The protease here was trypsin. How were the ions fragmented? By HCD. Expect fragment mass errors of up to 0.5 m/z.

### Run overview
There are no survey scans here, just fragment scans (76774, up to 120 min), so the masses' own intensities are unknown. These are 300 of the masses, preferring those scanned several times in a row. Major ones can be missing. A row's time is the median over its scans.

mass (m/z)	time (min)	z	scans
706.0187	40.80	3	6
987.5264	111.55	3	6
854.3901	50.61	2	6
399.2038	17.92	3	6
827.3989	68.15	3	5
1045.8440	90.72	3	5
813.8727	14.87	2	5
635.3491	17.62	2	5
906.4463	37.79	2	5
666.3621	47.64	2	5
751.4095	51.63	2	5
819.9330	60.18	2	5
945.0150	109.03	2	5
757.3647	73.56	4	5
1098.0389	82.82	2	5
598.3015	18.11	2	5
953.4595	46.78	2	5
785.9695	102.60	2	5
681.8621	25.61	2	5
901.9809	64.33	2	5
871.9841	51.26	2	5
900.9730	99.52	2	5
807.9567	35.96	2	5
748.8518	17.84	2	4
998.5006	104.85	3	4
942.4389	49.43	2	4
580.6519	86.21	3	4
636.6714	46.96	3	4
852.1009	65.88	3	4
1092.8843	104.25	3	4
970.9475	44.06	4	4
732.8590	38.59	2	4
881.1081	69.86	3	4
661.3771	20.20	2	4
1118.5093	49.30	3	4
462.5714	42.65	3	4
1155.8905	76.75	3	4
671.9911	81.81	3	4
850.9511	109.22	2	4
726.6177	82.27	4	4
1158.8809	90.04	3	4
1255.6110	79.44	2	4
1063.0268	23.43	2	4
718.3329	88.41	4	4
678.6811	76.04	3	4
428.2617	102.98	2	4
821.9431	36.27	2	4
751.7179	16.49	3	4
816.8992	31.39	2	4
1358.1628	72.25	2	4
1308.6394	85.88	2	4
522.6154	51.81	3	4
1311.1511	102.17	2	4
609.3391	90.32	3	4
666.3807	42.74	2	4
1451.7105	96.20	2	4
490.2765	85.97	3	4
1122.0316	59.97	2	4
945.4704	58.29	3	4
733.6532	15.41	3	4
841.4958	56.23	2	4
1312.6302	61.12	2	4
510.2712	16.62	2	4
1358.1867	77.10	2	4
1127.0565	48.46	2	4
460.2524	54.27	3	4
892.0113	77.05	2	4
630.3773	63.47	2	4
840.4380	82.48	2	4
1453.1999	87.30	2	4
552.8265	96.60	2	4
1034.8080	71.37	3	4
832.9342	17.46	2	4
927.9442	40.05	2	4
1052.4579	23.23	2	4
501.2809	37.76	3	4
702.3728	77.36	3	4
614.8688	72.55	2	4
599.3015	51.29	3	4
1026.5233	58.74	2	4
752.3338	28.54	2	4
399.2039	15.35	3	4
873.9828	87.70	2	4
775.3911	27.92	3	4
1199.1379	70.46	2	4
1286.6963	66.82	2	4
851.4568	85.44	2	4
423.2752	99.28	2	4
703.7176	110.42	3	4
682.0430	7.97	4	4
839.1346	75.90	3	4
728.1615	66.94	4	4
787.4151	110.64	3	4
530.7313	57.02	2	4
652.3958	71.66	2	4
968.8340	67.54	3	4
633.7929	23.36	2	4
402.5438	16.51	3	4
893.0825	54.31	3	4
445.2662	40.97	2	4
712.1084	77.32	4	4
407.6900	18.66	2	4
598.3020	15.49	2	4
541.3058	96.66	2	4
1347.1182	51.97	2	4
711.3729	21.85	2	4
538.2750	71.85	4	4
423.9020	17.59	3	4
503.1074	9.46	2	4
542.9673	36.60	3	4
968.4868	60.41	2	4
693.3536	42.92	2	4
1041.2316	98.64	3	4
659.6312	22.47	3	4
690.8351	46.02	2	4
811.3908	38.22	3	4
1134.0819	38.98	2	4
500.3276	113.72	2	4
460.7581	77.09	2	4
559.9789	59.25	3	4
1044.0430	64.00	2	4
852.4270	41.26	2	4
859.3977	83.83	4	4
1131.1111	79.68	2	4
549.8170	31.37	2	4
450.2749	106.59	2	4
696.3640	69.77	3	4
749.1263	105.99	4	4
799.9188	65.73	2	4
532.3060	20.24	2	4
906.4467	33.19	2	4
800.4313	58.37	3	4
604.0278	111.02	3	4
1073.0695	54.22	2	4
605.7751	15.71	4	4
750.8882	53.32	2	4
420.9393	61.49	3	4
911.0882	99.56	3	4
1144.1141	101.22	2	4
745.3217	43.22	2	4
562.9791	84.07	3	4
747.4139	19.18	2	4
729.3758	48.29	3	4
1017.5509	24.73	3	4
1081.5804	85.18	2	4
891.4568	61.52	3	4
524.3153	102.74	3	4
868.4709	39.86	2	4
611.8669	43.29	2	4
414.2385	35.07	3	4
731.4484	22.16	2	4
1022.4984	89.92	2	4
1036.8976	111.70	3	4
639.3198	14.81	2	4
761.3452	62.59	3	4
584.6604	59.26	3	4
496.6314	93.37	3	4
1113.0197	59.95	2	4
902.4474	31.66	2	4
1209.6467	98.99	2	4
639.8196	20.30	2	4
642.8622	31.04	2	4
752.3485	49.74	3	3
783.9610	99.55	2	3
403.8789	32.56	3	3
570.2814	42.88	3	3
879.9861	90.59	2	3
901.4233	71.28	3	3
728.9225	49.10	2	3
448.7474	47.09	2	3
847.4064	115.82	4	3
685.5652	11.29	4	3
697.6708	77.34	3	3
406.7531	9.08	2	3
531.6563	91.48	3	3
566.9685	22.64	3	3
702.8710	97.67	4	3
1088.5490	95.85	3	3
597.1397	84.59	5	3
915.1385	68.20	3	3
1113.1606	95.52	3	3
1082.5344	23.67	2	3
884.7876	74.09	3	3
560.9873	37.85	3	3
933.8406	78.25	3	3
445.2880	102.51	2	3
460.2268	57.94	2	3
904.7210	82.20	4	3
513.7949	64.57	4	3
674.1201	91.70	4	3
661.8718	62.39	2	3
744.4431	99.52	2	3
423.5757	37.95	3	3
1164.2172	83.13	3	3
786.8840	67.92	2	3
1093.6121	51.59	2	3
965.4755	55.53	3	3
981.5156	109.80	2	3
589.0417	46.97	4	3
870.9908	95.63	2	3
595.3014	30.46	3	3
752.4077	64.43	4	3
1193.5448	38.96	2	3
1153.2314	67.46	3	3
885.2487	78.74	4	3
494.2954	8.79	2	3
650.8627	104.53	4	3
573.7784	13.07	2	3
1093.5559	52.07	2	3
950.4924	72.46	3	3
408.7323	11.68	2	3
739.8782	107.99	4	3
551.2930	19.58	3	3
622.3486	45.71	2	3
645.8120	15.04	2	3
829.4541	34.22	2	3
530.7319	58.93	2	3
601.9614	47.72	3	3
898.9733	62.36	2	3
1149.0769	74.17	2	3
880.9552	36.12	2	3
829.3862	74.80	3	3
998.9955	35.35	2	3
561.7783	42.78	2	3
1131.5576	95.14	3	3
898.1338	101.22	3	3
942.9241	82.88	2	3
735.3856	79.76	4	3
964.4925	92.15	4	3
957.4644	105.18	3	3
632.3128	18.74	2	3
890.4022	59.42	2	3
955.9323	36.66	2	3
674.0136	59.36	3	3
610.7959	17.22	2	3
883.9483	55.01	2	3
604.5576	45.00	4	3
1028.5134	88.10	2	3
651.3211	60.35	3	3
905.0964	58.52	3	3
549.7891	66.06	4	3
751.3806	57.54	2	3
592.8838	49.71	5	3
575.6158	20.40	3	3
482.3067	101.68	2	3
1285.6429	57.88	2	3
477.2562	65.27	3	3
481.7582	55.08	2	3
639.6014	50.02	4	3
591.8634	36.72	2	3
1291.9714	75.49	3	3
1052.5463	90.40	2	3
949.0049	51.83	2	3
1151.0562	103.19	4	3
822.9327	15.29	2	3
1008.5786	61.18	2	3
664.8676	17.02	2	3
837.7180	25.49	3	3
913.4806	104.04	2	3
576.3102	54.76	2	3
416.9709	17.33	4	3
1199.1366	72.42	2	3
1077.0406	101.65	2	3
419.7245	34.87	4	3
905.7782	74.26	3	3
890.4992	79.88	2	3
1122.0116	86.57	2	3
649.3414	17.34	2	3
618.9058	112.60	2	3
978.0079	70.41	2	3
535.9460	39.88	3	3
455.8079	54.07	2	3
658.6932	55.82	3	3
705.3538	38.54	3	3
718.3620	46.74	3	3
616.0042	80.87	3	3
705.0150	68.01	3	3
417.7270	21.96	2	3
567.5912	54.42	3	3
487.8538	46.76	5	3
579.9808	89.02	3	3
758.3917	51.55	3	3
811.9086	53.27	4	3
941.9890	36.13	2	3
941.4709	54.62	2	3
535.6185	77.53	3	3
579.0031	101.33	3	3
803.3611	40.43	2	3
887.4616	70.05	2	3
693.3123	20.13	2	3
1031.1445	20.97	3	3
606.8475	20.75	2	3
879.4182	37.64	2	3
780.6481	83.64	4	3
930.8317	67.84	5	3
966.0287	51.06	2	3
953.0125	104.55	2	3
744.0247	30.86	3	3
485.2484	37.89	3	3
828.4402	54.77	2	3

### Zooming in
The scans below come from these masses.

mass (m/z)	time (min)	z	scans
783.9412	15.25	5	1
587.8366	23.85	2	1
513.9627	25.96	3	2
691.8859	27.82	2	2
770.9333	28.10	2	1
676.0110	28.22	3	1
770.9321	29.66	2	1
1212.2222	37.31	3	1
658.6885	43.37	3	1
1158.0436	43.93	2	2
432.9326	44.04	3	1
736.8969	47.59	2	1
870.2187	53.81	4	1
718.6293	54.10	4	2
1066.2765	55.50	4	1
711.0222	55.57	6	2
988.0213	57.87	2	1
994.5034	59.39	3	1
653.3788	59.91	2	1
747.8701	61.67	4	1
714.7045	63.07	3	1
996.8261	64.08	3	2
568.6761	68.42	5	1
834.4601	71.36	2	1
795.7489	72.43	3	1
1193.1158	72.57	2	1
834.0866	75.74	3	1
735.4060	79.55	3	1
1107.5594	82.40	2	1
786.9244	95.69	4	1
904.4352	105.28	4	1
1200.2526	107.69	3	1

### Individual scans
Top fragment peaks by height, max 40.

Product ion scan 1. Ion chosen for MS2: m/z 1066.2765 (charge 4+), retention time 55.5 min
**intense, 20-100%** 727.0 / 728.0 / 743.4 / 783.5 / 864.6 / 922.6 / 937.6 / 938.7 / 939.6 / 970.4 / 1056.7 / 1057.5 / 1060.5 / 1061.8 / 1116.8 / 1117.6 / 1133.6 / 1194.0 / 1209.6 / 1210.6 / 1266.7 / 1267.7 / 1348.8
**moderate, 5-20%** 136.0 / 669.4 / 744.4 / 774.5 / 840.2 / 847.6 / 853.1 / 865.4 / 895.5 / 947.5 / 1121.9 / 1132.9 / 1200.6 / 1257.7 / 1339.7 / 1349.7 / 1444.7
Possible peptides: {"AGSPVHREILYNDIYNWDNEPSTNTLEVHIHNLRDK isolated at M+2": "low, 40%", "AGSPVHREILYNDIYN[+0.9840]WDNEPSTNTLEVHIHNLRDK isolated at M+1": "very low, 35%"}
Deamidation and a 13C precursor both add about 1 Da.
Annotation (best match): imm Y (136.0), b12++ (669.4), b13++ (727.0), b14++ (783.5), y7 (895.5), y16++ (937.6), b9 (947.5), b10 (1060.5), y19++ (1116.8), b20++ (1194.0), y20-H2O++ or b31-NH3+++ (1200.6), y20++ (1209.6), y21-H2O++ (1257.7), y21++ (1266.7)

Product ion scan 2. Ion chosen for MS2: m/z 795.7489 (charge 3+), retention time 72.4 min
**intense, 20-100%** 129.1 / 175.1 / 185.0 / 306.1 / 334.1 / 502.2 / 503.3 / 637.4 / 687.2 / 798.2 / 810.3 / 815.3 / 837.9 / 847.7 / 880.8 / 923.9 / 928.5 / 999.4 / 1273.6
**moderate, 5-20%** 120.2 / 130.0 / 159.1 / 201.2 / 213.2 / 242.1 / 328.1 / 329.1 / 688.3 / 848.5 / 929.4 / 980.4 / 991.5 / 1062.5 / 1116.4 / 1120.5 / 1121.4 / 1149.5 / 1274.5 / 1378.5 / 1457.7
Possible peptides: {"KLPAEEFLSEELALQGQPGNSK": "very high, 99%"}
Annotation: imm F (120.2), y1-H2O (129.1), y3++ (175.1), b2 (242.1), y5 (502.2), y5 iso1 (503.3), b11++ (637.4), y7 (687.2), y7 iso1 (688.3), y8-NH3 or b7-NH3 (798.2), y8 or b7 (815.3), y17++ (923.9), y9 or b8 (928.5), b18++ (991.5), y10 (999.4), a10 (1116.4), b11 (1273.6), b11 iso1 (1274.5), b13 or y14 (1457.7)

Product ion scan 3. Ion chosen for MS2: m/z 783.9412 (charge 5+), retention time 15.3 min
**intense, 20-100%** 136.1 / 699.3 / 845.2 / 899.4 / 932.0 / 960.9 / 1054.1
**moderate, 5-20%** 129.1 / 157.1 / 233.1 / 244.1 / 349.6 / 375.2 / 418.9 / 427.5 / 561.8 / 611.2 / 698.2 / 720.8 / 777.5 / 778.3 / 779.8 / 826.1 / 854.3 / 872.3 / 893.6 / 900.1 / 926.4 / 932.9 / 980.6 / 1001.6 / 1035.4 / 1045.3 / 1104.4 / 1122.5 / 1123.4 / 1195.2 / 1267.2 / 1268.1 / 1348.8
Possible peptides: {"HGSGSGQSSSYSPYGSGSGWSSSRGPYESGSGHSSGLGHR isolated at M+1": "low, 40%"}
Annotation: imm Y (136.1), y1-H2O (157.1), b8++ (349.6), b12++ (561.8), b7 (611.2), b8 (698.2), y25+++ (826.1), y26+++ (845.2), b10-H2O (854.3), b10 (872.3), y27+++ (899.4), y28+++ (932.0), y29+++ (960.9), y20++ (1001.6), b11 (1035.4), b12-H2O (1104.4), b12 (1122.5), b12 iso1 (1123.4), y24++ (1195.2), y26++ (1267.2), y27++ (1348.8)

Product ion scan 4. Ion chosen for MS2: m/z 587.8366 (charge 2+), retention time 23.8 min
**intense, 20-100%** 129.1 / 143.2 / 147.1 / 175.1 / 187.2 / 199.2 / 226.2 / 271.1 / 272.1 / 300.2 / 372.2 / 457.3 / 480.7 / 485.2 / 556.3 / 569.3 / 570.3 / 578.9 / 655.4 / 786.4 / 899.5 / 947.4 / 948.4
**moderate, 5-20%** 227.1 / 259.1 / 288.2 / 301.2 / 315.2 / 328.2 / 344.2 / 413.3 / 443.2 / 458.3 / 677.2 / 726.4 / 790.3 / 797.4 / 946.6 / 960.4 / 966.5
Possible peptides: {"QM[+15.9949]IMVLAPKK": "high, 85%", "QMIM[+15.9949]VLAPKK": "very low, 15%"}
The peaks do not settle the modification site.
Annotation (best match): y1-H2O (129.1), y1 (147.1), b2-NH3 (259.1), y6++ (328.2), y3 (372.2), y4 (443.2), y5 (556.3), precursor-H2O++ (578.9), y6 (655.4), y7 (786.4), y8 (899.5)

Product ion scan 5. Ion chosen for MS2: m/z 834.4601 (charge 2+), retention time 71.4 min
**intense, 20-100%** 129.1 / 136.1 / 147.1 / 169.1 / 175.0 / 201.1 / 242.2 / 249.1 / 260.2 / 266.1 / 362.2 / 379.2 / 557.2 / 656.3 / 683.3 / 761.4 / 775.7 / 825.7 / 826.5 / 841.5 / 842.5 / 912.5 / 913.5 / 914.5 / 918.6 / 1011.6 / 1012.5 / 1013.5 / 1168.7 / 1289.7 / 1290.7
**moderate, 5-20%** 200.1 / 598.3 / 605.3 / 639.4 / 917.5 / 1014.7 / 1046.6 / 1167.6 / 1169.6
Possible peptides: {"QHLNEEGVIQFLLK": "very high, 99%"}
Annotation: y1-H2O (129.1), y1 (147.1), y2-H2O (242.2), b2-NH3 (249.1), y2 (260.2), b2 (266.1), b3-NH3 (362.2), b3 (379.2), b5-NH3 (605.3), y6 (761.4), precursor-H2O++ (825.7), y8 (917.5), y9 (1046.6), y11 (1289.7)

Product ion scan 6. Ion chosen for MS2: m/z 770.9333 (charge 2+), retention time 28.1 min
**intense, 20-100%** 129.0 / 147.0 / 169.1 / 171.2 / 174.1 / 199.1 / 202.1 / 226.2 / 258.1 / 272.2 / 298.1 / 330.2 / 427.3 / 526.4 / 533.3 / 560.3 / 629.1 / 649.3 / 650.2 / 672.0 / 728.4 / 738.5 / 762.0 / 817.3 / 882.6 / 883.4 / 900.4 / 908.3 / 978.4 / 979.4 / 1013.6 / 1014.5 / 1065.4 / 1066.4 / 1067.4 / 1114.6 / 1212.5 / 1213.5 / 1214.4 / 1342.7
Possible peptides: {"VVVETPVGLNEKQ[+0.9840]K": "high, 95%"}
Annotation: y1-H2O (129.0), y1 (147.0), a2 (171.2), b2 (199.1), y2-H2O (258.1), b3 (298.1), b4 (427.3), y4 (533.3), y12++ (672.0), precursor-H2O++ (762.0), y7 (817.3), y9 (1013.6), y9 iso1 (1014.5), y10 (1114.6), y12 (1342.7)

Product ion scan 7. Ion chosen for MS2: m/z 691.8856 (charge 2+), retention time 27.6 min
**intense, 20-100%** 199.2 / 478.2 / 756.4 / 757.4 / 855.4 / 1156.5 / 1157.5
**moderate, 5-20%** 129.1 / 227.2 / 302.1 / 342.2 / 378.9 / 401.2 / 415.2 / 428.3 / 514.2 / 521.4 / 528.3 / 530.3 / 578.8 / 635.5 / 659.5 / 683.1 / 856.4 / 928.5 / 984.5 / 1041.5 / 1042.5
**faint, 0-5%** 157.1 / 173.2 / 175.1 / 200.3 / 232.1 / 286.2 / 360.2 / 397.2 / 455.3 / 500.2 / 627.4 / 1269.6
Possible peptides: {"IIN[+0.9840]GEVPEGLKGR": "very high, 99%"}
Annotation: y1-H2O (157.1), y1 (175.1), a2 (199.2), b2 (227.2), y2 (232.1), y3 (360.2), y7++ (378.9), y8++ (428.3), y4-H2O (455.3), a5 (500.2), y10++ (521.4), b5 (528.3), y5 (530.3), y11++ (578.8), b6 (627.4), y12++ (635.5), y6 (659.5), precursor-H2O++ (683.1), y7 (756.4), y7 iso1 (757.4), y8 (855.4), y8 iso1 (856.4), y9 (984.5), y10 (1041.5), y10 iso1 (1042.5), y11 (1156.5), y11 iso1 (1157.5), y12 (1269.6)

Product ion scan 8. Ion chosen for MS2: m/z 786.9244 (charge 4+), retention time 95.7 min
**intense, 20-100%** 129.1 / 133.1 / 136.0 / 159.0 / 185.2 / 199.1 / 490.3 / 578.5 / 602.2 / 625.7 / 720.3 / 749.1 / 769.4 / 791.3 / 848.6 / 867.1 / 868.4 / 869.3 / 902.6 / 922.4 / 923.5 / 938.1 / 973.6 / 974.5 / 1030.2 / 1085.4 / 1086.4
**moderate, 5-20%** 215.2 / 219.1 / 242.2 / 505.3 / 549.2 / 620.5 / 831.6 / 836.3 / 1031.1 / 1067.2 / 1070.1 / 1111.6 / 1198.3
Possible peptides: {"KAVELDLVPGRSPISVAAAAIYMASQASAEK isolated at M+1": "high, 90%"}
Annotation: y1-H2O (129.1), imm Y (136.0), y5 (505.3), b17+++ (578.5), b18+++ (602.2), b19+++ (625.7), y7 (720.3), b7 (769.4), y8 (791.3), b16++ (831.6), b17++ (867.1), b8 (868.4), b18++ (902.6), y9 (922.4), b19++ (938.1), b20++ (973.6), b21++ (1030.2), y10 (1085.4), y10 iso1 (1086.4), b22++ (1111.6)

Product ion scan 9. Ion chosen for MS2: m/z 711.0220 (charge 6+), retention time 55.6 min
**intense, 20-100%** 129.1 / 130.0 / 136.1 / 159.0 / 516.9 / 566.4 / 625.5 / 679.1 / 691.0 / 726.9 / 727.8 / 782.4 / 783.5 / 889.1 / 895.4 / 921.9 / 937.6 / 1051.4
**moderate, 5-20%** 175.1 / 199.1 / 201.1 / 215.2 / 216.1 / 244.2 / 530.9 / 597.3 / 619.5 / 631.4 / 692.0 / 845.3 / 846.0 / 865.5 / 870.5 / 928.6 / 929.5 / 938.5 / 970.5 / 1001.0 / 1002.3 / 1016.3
Possible peptides: {"AGSPVHREILYNDIYNWDNEPSTNTLEVHIHNLRDK isolated at M+1": "high, 85%"}
Annotation: b2 (129.1), imm Y (136.1), imm W (159.0), b3 (216.1), y2-H2O (244.2), y8++ (516.9), b10++ (530.9), y9++ (566.4), b13++ (726.9), y6 (782.4), b14++ (783.5), y15++ (889.1), y7 (895.4), b16++ (921.9), y16++ (937.6), b26+++ (1001.0), y17++ (1002.3)

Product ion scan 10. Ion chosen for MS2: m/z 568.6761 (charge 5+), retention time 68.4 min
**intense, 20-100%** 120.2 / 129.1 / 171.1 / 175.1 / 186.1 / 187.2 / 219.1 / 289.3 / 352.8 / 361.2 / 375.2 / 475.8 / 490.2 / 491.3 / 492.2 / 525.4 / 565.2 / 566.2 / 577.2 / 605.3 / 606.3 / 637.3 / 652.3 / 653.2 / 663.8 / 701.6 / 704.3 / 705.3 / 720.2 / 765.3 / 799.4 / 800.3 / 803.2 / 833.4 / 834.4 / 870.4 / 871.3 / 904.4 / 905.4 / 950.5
Possible peptides: {"MRFGIDMNTDHTLEEVGKQFDVTR": "high, 90%"}
Annotation: imm F (120.2), y1 (175.1), y3 (375.2), y8++ (475.8), y4 (490.2), b4 (492.2), y9++ (525.4), precursor-H2O^5 (565.2), b5 (605.3), y5 (637.3), y17+++ (663.8), b6 (720.2), y6 (765.3), b7-H2O (833.4), y8 (950.5)

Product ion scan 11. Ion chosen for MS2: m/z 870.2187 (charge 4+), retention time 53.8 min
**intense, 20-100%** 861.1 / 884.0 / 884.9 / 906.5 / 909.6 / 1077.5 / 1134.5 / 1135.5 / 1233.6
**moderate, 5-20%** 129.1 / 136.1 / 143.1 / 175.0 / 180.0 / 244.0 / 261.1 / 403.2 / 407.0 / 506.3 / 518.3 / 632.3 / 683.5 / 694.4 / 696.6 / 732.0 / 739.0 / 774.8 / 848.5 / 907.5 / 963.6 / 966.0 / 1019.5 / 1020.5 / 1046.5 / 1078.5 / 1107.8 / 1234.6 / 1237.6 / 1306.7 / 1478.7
Possible peptides: {"AAAQPHRFVGIN[+0.9840]QAGQVALLQTQGNPDGHVILR": "low, 55%", "AAAQ[+0.9840]PHRFVGINQAGQVALLQTQGNPDGHVILR": "very low, 20%"}
The peaks do not settle the modification site.
Annotation (best match): b2 (143.1), y1 (175.0), b10++ (518.3), b12++ (632.3), y6 (694.4), b13++ or y20+++ (696.6), b14++ (732.0), y21+++ (739.0), y8 (906.5), y8 iso1 (907.5), b18++ (909.6), b19++ (966.0), y29+++ (1046.5), y10 (1077.5), y10 iso1 (1078.5), y12 (1306.7)

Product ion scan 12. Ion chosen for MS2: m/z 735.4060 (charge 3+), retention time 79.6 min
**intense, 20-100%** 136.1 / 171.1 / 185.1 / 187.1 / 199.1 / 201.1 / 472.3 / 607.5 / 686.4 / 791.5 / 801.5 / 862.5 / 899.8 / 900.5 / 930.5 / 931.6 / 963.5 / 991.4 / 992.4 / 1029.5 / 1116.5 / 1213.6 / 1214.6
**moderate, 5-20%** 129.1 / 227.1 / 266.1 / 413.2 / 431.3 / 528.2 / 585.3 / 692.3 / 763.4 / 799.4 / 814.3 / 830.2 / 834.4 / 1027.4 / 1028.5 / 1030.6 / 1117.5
Possible peptides: {"FQK[+42.0106]VFVAEPSVEDTIAILR": "low, 40%", "[+42.0106]-FQKVFVAEPSVEDTIAILR": "very low, 35%"}
The peaks do not settle the modification site.
Annotation (best match): y3++ (201.1), y4 (472.3), b4-NH3 (528.2), y5 (585.3), y11++ (607.5), y6 (686.4), b5 (692.3), a6 (763.4), b6 (791.5), y7 (801.5), a7 (834.4), b7 (862.5), y8 (930.5), y8 iso1 (931.6), a8 (963.5), b8 (991.4), b8 iso1 (992.4), y9 (1029.5), y9 iso1 (1030.6), y10 (1116.5), y10 iso1 (1117.5), y11 (1213.6), y11 iso1 (1214.6)

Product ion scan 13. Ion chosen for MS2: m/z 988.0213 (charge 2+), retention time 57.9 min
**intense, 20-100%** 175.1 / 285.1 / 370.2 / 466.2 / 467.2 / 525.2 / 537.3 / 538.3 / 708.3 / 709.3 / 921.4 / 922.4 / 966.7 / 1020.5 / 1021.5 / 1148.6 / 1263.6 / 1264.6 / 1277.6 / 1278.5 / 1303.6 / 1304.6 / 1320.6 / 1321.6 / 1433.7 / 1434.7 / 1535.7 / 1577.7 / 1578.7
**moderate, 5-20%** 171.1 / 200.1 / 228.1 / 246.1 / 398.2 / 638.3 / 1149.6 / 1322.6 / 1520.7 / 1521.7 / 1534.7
Possible peptides: {"VANLGSLGDQVNVK[+43.0058]AGYAR": "high, 90%"}
Annotation: b2 (171.1), y1 (175.1), y2-H2O (228.1), y2 (246.1), b3 (285.1), a4 (370.2), b4 (398.2), y4 (466.2), y4 iso1 (467.2), b6-NH3 (525.2), y5 (537.3), y5 iso1 (538.3), b7-NH3 (638.3), y6 (708.3), y6 iso1 (709.3), y8 (921.4), y8 iso1 (922.4), y9 (1020.5), y9 iso1 (1021.5), y10 (1148.6), y10 iso1 (1149.6), y11 (1263.6), y11 iso1 (1264.6), y12-NH3 (1303.6), y12 (1320.6), y12 iso1 (1321.6), y13 (1433.7), y13 iso1 (1434.7), y14 (1520.7), y14 iso1 (1521.7), y15 (1577.7)

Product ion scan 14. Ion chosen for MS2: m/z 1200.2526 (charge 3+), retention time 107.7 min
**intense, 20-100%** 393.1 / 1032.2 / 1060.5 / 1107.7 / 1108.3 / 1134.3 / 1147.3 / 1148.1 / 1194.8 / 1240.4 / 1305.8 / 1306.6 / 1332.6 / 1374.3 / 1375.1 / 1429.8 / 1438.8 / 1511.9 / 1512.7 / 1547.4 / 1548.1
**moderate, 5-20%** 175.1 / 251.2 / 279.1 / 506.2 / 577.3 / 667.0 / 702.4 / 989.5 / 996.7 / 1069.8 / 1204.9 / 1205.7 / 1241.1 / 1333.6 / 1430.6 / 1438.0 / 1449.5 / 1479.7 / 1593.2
Possible peptides: {"FMNLAFQHMADTAERLNEFPEQFEPLFGLR": "very high, 98%"}
Annotation: y1 (175.1), a2 (251.2), b2 (279.1), b3 (393.1), b4 (506.2), b5 (577.3), y11++ (667.0), y6 (702.4), b8 (989.5), y16++ (996.7), y26+++ (1032.2), b18++ (1060.5), y27+++ (1069.8), y28+++ (1107.7), b19++ (1134.3), y19++ (1147.3), y20++ (1204.9), y21++ (1240.4), y22++ (1305.8), y11 (1332.6), y11 iso1 (1333.6), y23++ (1374.3), y24++ (1438.0), b24++ (1449.5), y12 (1479.7), y25++ (1511.9), y26++ (1547.4)

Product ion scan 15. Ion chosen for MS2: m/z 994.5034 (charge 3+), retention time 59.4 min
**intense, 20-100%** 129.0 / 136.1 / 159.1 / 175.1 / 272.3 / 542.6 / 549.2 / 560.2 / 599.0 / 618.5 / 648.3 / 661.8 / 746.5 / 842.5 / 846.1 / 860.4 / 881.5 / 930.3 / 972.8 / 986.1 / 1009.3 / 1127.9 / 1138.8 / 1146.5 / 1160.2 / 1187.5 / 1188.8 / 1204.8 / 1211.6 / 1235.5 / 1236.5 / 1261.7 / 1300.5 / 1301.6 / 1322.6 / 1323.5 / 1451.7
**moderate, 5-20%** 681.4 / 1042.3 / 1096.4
Possible peptides: {"YSVAKVPASPTLSSAAESPEGASLYDEVR": "high, 90%"}
Annotation: imm Y (136.1), y1 (175.1), b5 (549.2), b12-H2O++ (599.0), y11++ (618.5), b6 (648.3), y12++ (661.8), y5 (681.4), y7 (881.5), y9 (1009.3), y11 (1235.5), y11 iso1 (1236.5), y12 (1322.6), y12 iso1 (1323.5), y13 (1451.7)

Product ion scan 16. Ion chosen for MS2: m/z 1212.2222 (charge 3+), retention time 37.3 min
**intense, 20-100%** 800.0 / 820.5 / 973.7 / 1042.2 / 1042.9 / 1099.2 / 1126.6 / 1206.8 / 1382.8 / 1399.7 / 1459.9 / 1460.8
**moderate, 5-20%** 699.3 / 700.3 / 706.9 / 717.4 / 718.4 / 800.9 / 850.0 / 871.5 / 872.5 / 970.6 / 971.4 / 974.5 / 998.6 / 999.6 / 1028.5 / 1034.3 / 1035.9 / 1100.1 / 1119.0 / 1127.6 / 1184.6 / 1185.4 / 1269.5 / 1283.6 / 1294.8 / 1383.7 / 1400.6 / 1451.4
Possible peptides: {"SGIGTGDEPGPQ[+0.9840]GLNGEAGPEDPSRETPSQENGPTAK": "very low, 15%", "SGIGTGDEPGPQGLN[+0.9840]GEAGPEDPSRETPSQENGPTAK": "very low, 15%", "SGIGTGDEPGPQGLNGEAGPEDPSRETPSQENGPTAK isolated at M+1": "very low, 5%"}
Annotation (best match): b8-H2O or y7-NH3 (699.3), b8 (717.4), y15++ (800.0), b10 (871.5), y18++ (970.6), y29+++ (973.7), y10 (1028.5), y21++ (1099.2), y23++ (1184.6), y25++ (1269.5), y27++ (1382.8), y29++ (1459.9)

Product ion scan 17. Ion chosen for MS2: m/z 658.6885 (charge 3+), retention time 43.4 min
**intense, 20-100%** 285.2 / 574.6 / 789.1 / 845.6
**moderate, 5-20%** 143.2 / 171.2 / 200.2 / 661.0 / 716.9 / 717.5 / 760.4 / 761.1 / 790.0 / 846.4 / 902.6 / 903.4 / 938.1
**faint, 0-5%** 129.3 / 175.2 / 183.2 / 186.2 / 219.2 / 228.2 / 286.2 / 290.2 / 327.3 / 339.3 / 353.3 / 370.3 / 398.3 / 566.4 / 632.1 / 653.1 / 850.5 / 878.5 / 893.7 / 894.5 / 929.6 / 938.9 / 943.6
Possible peptides: none found

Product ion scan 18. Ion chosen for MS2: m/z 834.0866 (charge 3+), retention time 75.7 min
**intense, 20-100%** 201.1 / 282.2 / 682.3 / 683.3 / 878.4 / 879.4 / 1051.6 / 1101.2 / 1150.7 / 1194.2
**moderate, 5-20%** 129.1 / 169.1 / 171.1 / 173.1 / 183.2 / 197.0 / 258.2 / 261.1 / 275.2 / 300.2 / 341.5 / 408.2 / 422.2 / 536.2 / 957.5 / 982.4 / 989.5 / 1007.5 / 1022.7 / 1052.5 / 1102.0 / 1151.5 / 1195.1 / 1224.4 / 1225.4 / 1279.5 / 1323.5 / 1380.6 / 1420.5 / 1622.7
Possible peptides: {"ISVVGMYRN[+0.9840]EETLEPVPYFQK": "high, 90%"}
Annotation: y1-H2O (129.1), a2 (173.1), b2-H2O (183.2), b2 (201.1), y2-NH3 (258.2), y2 (275.2), b3-H2O (282.2), b3 (300.2), y3 (422.2), y5 (682.3), y5 iso1 (683.3), y7 (878.4), y7 iso1 (879.4), y15++ (957.5), y8-H2O (989.5), y8 (1007.5), y16++ (1022.7), y17++ (1051.6), y18++ (1101.2), y19++ or b10 (1150.7), y20++ (1194.2), b11 (1279.5), b12 (1380.6), b14 (1622.7)

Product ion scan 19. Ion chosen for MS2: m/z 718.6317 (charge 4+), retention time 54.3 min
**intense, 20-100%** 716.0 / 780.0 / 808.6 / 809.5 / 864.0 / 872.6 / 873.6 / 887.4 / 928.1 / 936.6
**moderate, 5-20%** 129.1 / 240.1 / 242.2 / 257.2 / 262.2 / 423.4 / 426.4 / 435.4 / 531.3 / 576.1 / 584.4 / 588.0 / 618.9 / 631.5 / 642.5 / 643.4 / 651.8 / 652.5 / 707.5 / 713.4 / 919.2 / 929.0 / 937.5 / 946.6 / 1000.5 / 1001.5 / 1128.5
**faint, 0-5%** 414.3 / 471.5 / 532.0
Possible peptides: {"KTLAGLESSIQQGQQQLSELRANESR": "low, 50%", "KTIAGLESSIQQGQQQLSELRANESR": "low, 50%"}
These differ only by I and L, which have the same mass.
Annotation (best match): y2 (262.2), b4 (414.3), y7++ (423.4), b5 (471.5), y9++ (531.3), y5 (576.1), b6 (584.4), y10++ (588.0), y11++ (651.8), b7 (713.4), y12++ (716.0), y13++ (780.0), y14++ (808.6), y15++ (872.6), b9 (887.4), y16++ (936.6), b10 (1000.5), b10 iso1 (1001.5), b11 (1128.5)

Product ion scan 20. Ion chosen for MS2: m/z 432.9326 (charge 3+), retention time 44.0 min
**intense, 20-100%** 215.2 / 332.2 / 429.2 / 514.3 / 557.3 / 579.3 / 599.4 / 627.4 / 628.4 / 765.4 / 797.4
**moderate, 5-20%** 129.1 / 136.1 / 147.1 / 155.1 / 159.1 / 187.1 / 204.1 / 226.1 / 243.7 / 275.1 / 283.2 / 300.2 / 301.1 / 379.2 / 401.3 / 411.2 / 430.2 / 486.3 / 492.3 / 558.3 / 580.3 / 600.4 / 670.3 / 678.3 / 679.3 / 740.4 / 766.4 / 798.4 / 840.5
Possible peptides: {"MRIILLGAPGAGK": "very high, 99%"}
Annotation: y1-H2O (129.1), y1 (147.1), y2 (204.1), y5++ (215.2), y3 (275.1), y4 (332.2), b3 (401.3), y5-H2O (411.2), y5 (429.2), y5 iso1 (430.2), a4 (486.3), b4 (514.3), y7 (557.3), y7 iso1 (558.3), a5 (599.4), b5 (627.4), b5 iso1 (628.4), y8 (670.3), b6 (740.4), b7 (797.4), b7 iso1 (798.4)

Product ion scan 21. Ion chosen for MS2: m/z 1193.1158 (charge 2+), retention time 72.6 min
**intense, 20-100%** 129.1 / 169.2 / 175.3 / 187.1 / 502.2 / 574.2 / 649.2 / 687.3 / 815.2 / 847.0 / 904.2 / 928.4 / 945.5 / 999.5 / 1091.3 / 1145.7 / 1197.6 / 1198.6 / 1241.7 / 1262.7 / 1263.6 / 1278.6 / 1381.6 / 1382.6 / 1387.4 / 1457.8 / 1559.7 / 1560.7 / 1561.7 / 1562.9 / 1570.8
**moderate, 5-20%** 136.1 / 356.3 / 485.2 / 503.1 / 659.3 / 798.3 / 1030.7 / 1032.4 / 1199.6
Same neutral mass as scan 2, in a different charge state and at about the same time. Shared peaks include scan 2's y5, y7 and y10.
Possible peptides: {"KLPAEEFLSEELALQGQPGNSK": "high, 90%"}
Annotation: y1-H2O (129.1), y5-NH3 (485.2), y5 (502.2), y5 iso1 (503.1), y7 (687.3), b7-NH3 or y8-NH3 (798.3), y8 or b7 (815.2), y9 or b8 (928.4), y10 (999.5), y12 (1241.7), y14 or b13 (1457.8), y15 or b14 (1570.8)

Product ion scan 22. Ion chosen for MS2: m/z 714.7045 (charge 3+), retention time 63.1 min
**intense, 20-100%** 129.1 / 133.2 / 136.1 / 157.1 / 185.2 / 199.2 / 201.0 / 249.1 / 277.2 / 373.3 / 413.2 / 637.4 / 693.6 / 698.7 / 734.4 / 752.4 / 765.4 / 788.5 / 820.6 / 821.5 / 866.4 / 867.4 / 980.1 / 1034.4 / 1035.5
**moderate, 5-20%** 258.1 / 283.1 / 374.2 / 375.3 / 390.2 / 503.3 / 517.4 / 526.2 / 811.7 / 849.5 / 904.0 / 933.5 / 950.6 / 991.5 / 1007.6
Possible peptides: {"YLLLQQFSN[+0.9840]PANPEIHEK": "very low, 30%", "YLLLQQFSNPANPEIHEK isolated at M+1": "very low, 20%", "YLLLQQ[+0.9840]FSNPANPEIHEK": "very low, 15%", "YLLLQ[+0.9840]QFSNPANPEIHEK": "very low, 15%"}
Annotation (best match): y1-H2O (129.1), imm Y (136.1), a2 (249.1), y2-H2O (258.1), b2 (277.2), b3 (390.2), y3 (413.2), b4 (503.3), y4 (526.2), y6-H2O (734.4), y6 (752.4), y14++ (820.6), y7 (866.4), y7 iso1 (867.4), y16++ (933.5), y9 (1034.4), y9 iso1 (1035.5)

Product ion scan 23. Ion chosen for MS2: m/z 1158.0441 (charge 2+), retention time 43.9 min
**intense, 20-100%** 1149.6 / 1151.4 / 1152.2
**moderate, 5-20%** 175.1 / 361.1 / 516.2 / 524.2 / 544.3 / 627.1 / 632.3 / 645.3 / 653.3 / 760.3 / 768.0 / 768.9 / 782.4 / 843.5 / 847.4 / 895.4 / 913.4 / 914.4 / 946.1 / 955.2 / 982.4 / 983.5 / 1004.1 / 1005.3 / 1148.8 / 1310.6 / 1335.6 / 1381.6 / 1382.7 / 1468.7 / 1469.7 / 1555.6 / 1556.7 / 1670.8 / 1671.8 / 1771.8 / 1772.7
Possible peptides: {"FASTHTDSSAQTVSLEDYISR": "very high, 99%"}
Annotation: y1 (175.1), a5 (516.2), b5 (544.3), b6 (645.3), y5 (653.3), b7 (760.3), y6 (782.4), b8 (847.4), y7 (895.4), y17-H2O++ (946.1), y17++ (955.2), y8 (982.4), y8 iso1 (983.5), precursor-H2O++ (1148.8), y11 (1310.6), y12 (1381.6), y12 iso1 (1382.7), y13 (1468.7), y13 iso1 (1469.7), y14 (1555.6), y14 iso1 (1556.7), y15 (1670.8), y15 iso1 (1671.8), y16 (1771.8), y16 iso1 (1772.7)

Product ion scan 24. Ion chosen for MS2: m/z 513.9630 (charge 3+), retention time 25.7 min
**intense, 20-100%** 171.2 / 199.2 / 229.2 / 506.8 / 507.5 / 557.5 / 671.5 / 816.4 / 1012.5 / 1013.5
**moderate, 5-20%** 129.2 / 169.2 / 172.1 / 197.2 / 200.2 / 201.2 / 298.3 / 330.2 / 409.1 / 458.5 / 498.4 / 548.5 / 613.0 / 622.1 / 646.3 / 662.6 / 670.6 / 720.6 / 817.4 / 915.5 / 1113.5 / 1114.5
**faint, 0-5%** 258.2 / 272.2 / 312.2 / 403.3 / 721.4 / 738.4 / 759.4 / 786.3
Compared with scan 6, this peptide measures about 0.98 Da lighter. The peaks in common include that scan's b2, b3 and y12++.
Possible peptides: {"VVVETPVGLNEKQK": "very high, 99%"}
Annotation: a2 (171.2), b2 (199.2), y2-NH3 (258.2), b3 (298.3), y3 (403.3), y8++ (458.5), y9++ (506.8), y10-H2O++ (548.5), y10++ (557.5), y11-H2O++ (613.0), y11++ (622.1), y5 (646.3), y12-H2O++ (662.6), y12++ (671.5), y6 (759.4), y7 (816.4), y7 iso1 (817.4), y8 (915.5), y9 (1012.5), y9 iso1 (1013.5), y10 (1113.5), y10 iso1 (1114.5)

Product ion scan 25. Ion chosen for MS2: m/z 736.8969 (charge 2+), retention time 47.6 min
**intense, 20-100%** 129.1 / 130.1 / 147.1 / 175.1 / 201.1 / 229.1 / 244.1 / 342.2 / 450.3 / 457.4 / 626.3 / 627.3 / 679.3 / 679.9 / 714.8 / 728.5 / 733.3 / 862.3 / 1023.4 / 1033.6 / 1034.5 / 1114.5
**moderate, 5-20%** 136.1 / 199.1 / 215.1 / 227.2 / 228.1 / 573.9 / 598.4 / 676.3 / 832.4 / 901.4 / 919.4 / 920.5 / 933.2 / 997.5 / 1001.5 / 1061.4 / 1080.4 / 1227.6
Possible peptides: {"DILLREGPEGFAR": "very high, 99%"}
Annotation: y1 (175.1), a2 (201.1), b2 (229.1), b3 (342.2), y4 (450.3), y6 (676.3), y12++ (679.3), y7 (733.3), y8 (862.3), y9-NH3 (1001.5), b9 (1023.4), b10 (1080.4), y10-NH3 (1114.5), b11 (1227.6)

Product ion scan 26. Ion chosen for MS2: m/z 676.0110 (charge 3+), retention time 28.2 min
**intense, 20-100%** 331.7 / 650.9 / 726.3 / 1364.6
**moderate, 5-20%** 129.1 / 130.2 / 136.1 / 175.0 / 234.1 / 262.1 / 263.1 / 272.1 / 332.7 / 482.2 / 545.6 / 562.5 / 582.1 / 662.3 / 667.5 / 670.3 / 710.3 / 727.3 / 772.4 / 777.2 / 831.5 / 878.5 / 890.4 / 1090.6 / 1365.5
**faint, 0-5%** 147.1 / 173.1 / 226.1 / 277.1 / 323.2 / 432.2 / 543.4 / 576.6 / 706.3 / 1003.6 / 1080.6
Possible peptides: {"RLPDEDPQNLADPAYRR": "high, 90%"}
Annotation: a1 (129.1), imm Y (136.1), y1 (175.0), y5++ (331.7), b4 (482.2), y11++ (650.9), y5 (662.3), precursor-H2O+++ (670.3), b6 (726.3), b6 iso1 (727.3), y6 (777.2), b12 (1364.6), b12 iso1 (1365.5)

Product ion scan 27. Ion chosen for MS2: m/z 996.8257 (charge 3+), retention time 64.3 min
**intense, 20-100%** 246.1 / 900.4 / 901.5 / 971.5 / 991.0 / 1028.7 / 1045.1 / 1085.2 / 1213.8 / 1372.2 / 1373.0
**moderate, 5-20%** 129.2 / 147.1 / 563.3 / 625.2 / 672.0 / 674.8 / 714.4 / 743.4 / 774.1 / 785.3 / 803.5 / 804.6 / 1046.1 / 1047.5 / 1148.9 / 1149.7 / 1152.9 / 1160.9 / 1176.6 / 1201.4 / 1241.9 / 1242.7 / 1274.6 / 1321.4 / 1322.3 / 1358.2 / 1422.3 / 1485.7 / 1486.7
Possible peptides: {"RAVIESEN[+0.9840]SAERDQLLENLQEGMEVK": "high, 90%"}
Annotation: a1 or y1-H2O (129.2), y1 (147.1), y2 (246.1), y5 (563.3), b8 (900.4), b17++ (971.5), precursor-H2O+++ (991.0), b18++ (1028.7), y18++ (1045.1), y9 (1047.5), b19++ (1085.2), b20++ (1148.9), y10 (1176.6), b21++ (1213.8), b22++ (1241.9), b24++ (1372.2)

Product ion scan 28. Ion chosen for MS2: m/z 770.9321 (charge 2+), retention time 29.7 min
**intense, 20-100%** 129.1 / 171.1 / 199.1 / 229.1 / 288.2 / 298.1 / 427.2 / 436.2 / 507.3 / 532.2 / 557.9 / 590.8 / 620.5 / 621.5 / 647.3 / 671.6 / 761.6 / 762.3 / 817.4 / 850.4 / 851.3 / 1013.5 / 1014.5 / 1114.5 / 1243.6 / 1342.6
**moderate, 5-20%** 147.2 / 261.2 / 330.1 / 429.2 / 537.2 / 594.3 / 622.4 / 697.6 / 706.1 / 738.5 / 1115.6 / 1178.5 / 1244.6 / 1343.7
Same precursor as scan 6, but 2 min later. A modification may sit on another residue here, which would move the fragments between the two sites. Recurring here: that scan's b2, b3, b4, y1, y7, y9, y10 and y12.
Possible peptides: {"VVVETPVGLN[+0.9840]EKQK": "high, 90%", "VVVETPVGLNEKQ[+0.9840]K": "very low, 10%"}
The peaks do not settle the modification site.
Annotation (best match): y1-H2O (129.1), y1 (147.2), a2 (171.1), b2 (199.1), b3 (298.1), b4 (427.2), y9++ (507.3), y4 (532.2), y10++ (557.9), y5 (647.3), precursor-H2O++ (761.6), y7 (817.4), y9 (1013.5), y9 iso1 (1014.5), y10 (1114.5), y10 iso1 (1115.6), y11 (1243.6), y11 iso1 (1244.6), y12 (1342.6), y12 iso1 (1343.7)

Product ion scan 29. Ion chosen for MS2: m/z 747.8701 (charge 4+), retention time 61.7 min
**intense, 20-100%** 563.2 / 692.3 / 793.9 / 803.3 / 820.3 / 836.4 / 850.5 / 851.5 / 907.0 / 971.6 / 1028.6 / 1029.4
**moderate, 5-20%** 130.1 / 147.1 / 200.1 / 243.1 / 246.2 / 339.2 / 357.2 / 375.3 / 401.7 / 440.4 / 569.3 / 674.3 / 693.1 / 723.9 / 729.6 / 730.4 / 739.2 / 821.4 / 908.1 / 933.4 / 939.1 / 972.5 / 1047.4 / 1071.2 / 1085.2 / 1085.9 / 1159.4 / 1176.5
Same neutral mass as scan 27, at another charge, but 3 min earlier. Recurring here: scan 27's b17++, b18++, b19++, y1, y2, y5, y9 and y10.
Possible peptides: {"RAVIESEN[+0.9840]SAERDQLLENLQEGMEVK": "low, 60%", "RAVIESENSAERDQ[+0.9840]LLENLQEGMEVK": "very low, 25%"}
The peaks do not settle the modification site.
Annotation (best match): y1-NH3 (130.1), y1 (147.1), a2 (200.1), y2 (246.2), y3-H2O (357.2), y3 (375.3), y7-H2O++ (401.7), b4 (440.4), y5 (563.2), b5 (569.3), y6-H2O (674.3), y6 (692.3), y6 iso1 (693.1), b19+++ (723.9), b14++ (793.9), y7-NH3 (803.3), y7 (820.3), y7 iso1 (821.4), b15++ (850.5), b16++ (907.0), y8 (933.4), b17++ (971.6), b18++ (1028.6), y9 (1047.4), b19++ (1085.2), y10-NH3 (1159.4), y10 (1176.5)

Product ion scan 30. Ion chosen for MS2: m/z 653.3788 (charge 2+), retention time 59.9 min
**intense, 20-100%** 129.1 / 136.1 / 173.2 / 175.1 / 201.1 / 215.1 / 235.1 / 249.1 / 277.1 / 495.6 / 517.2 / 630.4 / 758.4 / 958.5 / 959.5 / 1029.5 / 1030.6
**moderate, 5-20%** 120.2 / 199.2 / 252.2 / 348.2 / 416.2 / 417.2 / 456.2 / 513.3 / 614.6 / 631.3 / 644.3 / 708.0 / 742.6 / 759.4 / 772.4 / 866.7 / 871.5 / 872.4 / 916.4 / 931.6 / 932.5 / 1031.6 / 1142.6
Possible peptides: {"YLASLQITLQR": "very high, 99%"}
Annotation: y1 (175.1), a2 (249.1), b2 (277.1), b3 (348.2), y3 (416.2), b4-H2O (417.2), y4 (517.2), y5 (630.4), y5 iso1 (631.3), precursor-H2O++ (644.3), y6 (758.4), y6 iso1 (759.4), b7-NH3 (772.4), y7 (871.5), y8 (958.5), y8 iso1 (959.5), y9 (1029.5), y9 iso1 (1030.6), y10 (1142.6)

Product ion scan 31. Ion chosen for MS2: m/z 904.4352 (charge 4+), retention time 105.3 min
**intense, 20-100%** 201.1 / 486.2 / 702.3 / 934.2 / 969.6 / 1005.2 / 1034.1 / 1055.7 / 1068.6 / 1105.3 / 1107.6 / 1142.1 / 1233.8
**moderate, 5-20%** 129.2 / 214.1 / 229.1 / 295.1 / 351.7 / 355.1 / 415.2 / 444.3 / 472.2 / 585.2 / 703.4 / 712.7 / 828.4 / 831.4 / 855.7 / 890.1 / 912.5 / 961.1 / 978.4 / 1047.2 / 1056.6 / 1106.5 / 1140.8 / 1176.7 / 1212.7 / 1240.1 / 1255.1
Compared with scan 14, the neutral mass is about 15.98 Da heavier. Recurring here: scan 14's y6, y21++ and y28+++. Moved by the same mass, divided by the ion's charge: that scan's b2 to 295.1, b8 to 1005.2, b18++ to 1068.6, b19++ to 1142.1.
Possible peptides: {"FM[+15.9949]NLAFQHMADTAERLNEFPEQFEPLFGLR": "moderate, 80%", "FMNLAFQHM[+15.9949]ADTAERLNEFPEQFEPLFGLR": "very low, 5%"}
The peaks do not settle the modification site.
Annotation (best match): b2 (295.1), y6++ (351.7), y6 (702.3), y6 iso1 (703.4), b18+++ or b12++ (712.7), y7 (831.4), y8 (978.4), b8 (1005.2), b18++ (1068.6), y28+++ (1107.6), b19++ (1142.1), y21++ (1240.1), b21++ (1255.1)

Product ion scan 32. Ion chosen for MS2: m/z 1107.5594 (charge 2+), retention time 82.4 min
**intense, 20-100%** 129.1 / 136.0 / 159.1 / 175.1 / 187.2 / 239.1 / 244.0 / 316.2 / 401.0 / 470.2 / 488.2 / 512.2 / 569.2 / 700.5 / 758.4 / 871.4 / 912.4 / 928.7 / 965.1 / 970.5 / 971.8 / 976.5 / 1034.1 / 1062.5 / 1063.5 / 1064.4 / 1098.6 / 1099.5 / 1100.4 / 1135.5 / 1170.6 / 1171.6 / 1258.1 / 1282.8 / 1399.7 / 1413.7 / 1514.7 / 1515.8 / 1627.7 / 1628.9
Possible peptides: {"SVGDEVITDKAEVLMFYAAR": "very high, 99%"}
Annotation: imm Y (136.0), a2 (159.1), y1 (175.1), b2 (187.2), b3 (244.0), b5-H2O (470.2), b5 (488.2), b6-H2O (569.2), b7 (700.5), y6 (758.4), y7 (871.4), y16++ (928.7), y8 (970.5), precursor-H2O++ (1098.6), y10 (1170.6), y10 iso1 (1171.6), y12 (1413.7), y13 (1514.7), y13 iso1 (1515.8), y14 (1627.7), y14 iso1 (1628.9)

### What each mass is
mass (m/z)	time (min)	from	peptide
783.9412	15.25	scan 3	HGSGSGQSSSYSPYGSGSGWSSSRGPYESGSGHSSGLGHR isolated at M+1 (only a guess)
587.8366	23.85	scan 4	QM[+15.9949]IMVLAPKK (site uncertain)
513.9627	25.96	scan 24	VVVETPVGLNEKQK
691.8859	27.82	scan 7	IIN[+0.9840]GEVPEGLKGR
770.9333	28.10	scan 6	VVVETPVGLNEKQ[+0.9840]K
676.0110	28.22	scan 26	RLPDEDPQNLADPAYRR
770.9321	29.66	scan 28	VVVETPVGLN[+0.9840]EKQK (site uncertain)
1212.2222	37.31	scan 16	SGIGTGDEPGPQ[+0.9840]GLNGEAGPEDPSRETPSQENGPTAK (only a guess)
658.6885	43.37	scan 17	unassigned
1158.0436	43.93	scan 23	FASTHTDSSAQTVSLEDYISR
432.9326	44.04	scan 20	MRIILLGAPGAGK
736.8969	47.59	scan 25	DILLREGPEGFAR
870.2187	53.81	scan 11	AAAQPHRFVGIN[+0.9840]QAGQVALLQTQGNPDGHVILR (uncertain)
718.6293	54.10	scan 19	KTLAGLESSIQQGQQQLSELRANESR (I or L uncertain)
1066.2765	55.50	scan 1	AGSPVHREILYNDIYNWDNEPSTNTLEVHIHNLRDK isolated at M+2 (only a guess)
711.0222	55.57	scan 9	AGSPVHREILYNDIYNWDNEPSTNTLEVHIHNLRDK isolated at M+1
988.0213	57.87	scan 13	VANLGSLGDQVNVK[+43.0058]AGYAR
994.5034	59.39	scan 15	YSVAKVPASPTLSSAAESPEGASLYDEVR
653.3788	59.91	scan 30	YLASLQITLQR
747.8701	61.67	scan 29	RAVIESEN[+0.9840]SAERDQLLENLQEGMEVK (site uncertain)
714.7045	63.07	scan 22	YLLLQQFSN[+0.9840]PANPEIHEK (modification uncertain)
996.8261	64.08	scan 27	RAVIESEN[+0.9840]SAERDQLLENLQEGMEVK
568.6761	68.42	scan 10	MRFGIDMNTDHTLEEVGKQFDVTR
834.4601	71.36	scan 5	QHLNEEGVIQFLLK
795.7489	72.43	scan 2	KLPAEEFLSEELALQGQPGNSK
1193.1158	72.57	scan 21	KLPAEEFLSEELALQGQPGNSK
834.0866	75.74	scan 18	ISVVGMYRN[+0.9840]EETLEPVPYFQK
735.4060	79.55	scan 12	FQK[+42.0106]VFVAEPSVEDTIAILR (only a guess)
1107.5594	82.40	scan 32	SVGDEVITDKAEVLMFYAAR
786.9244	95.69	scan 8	KAVELDLVPGRSPISVAAAAIYMASQASAEK isolated at M+1
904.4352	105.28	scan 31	FM[+15.9949]NLAFQHMADTAERLNEFPEQFEPLFGLR (site uncertain)
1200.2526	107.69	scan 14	FMNLAFQHMADTAERLNEFPEQFEPLFGLR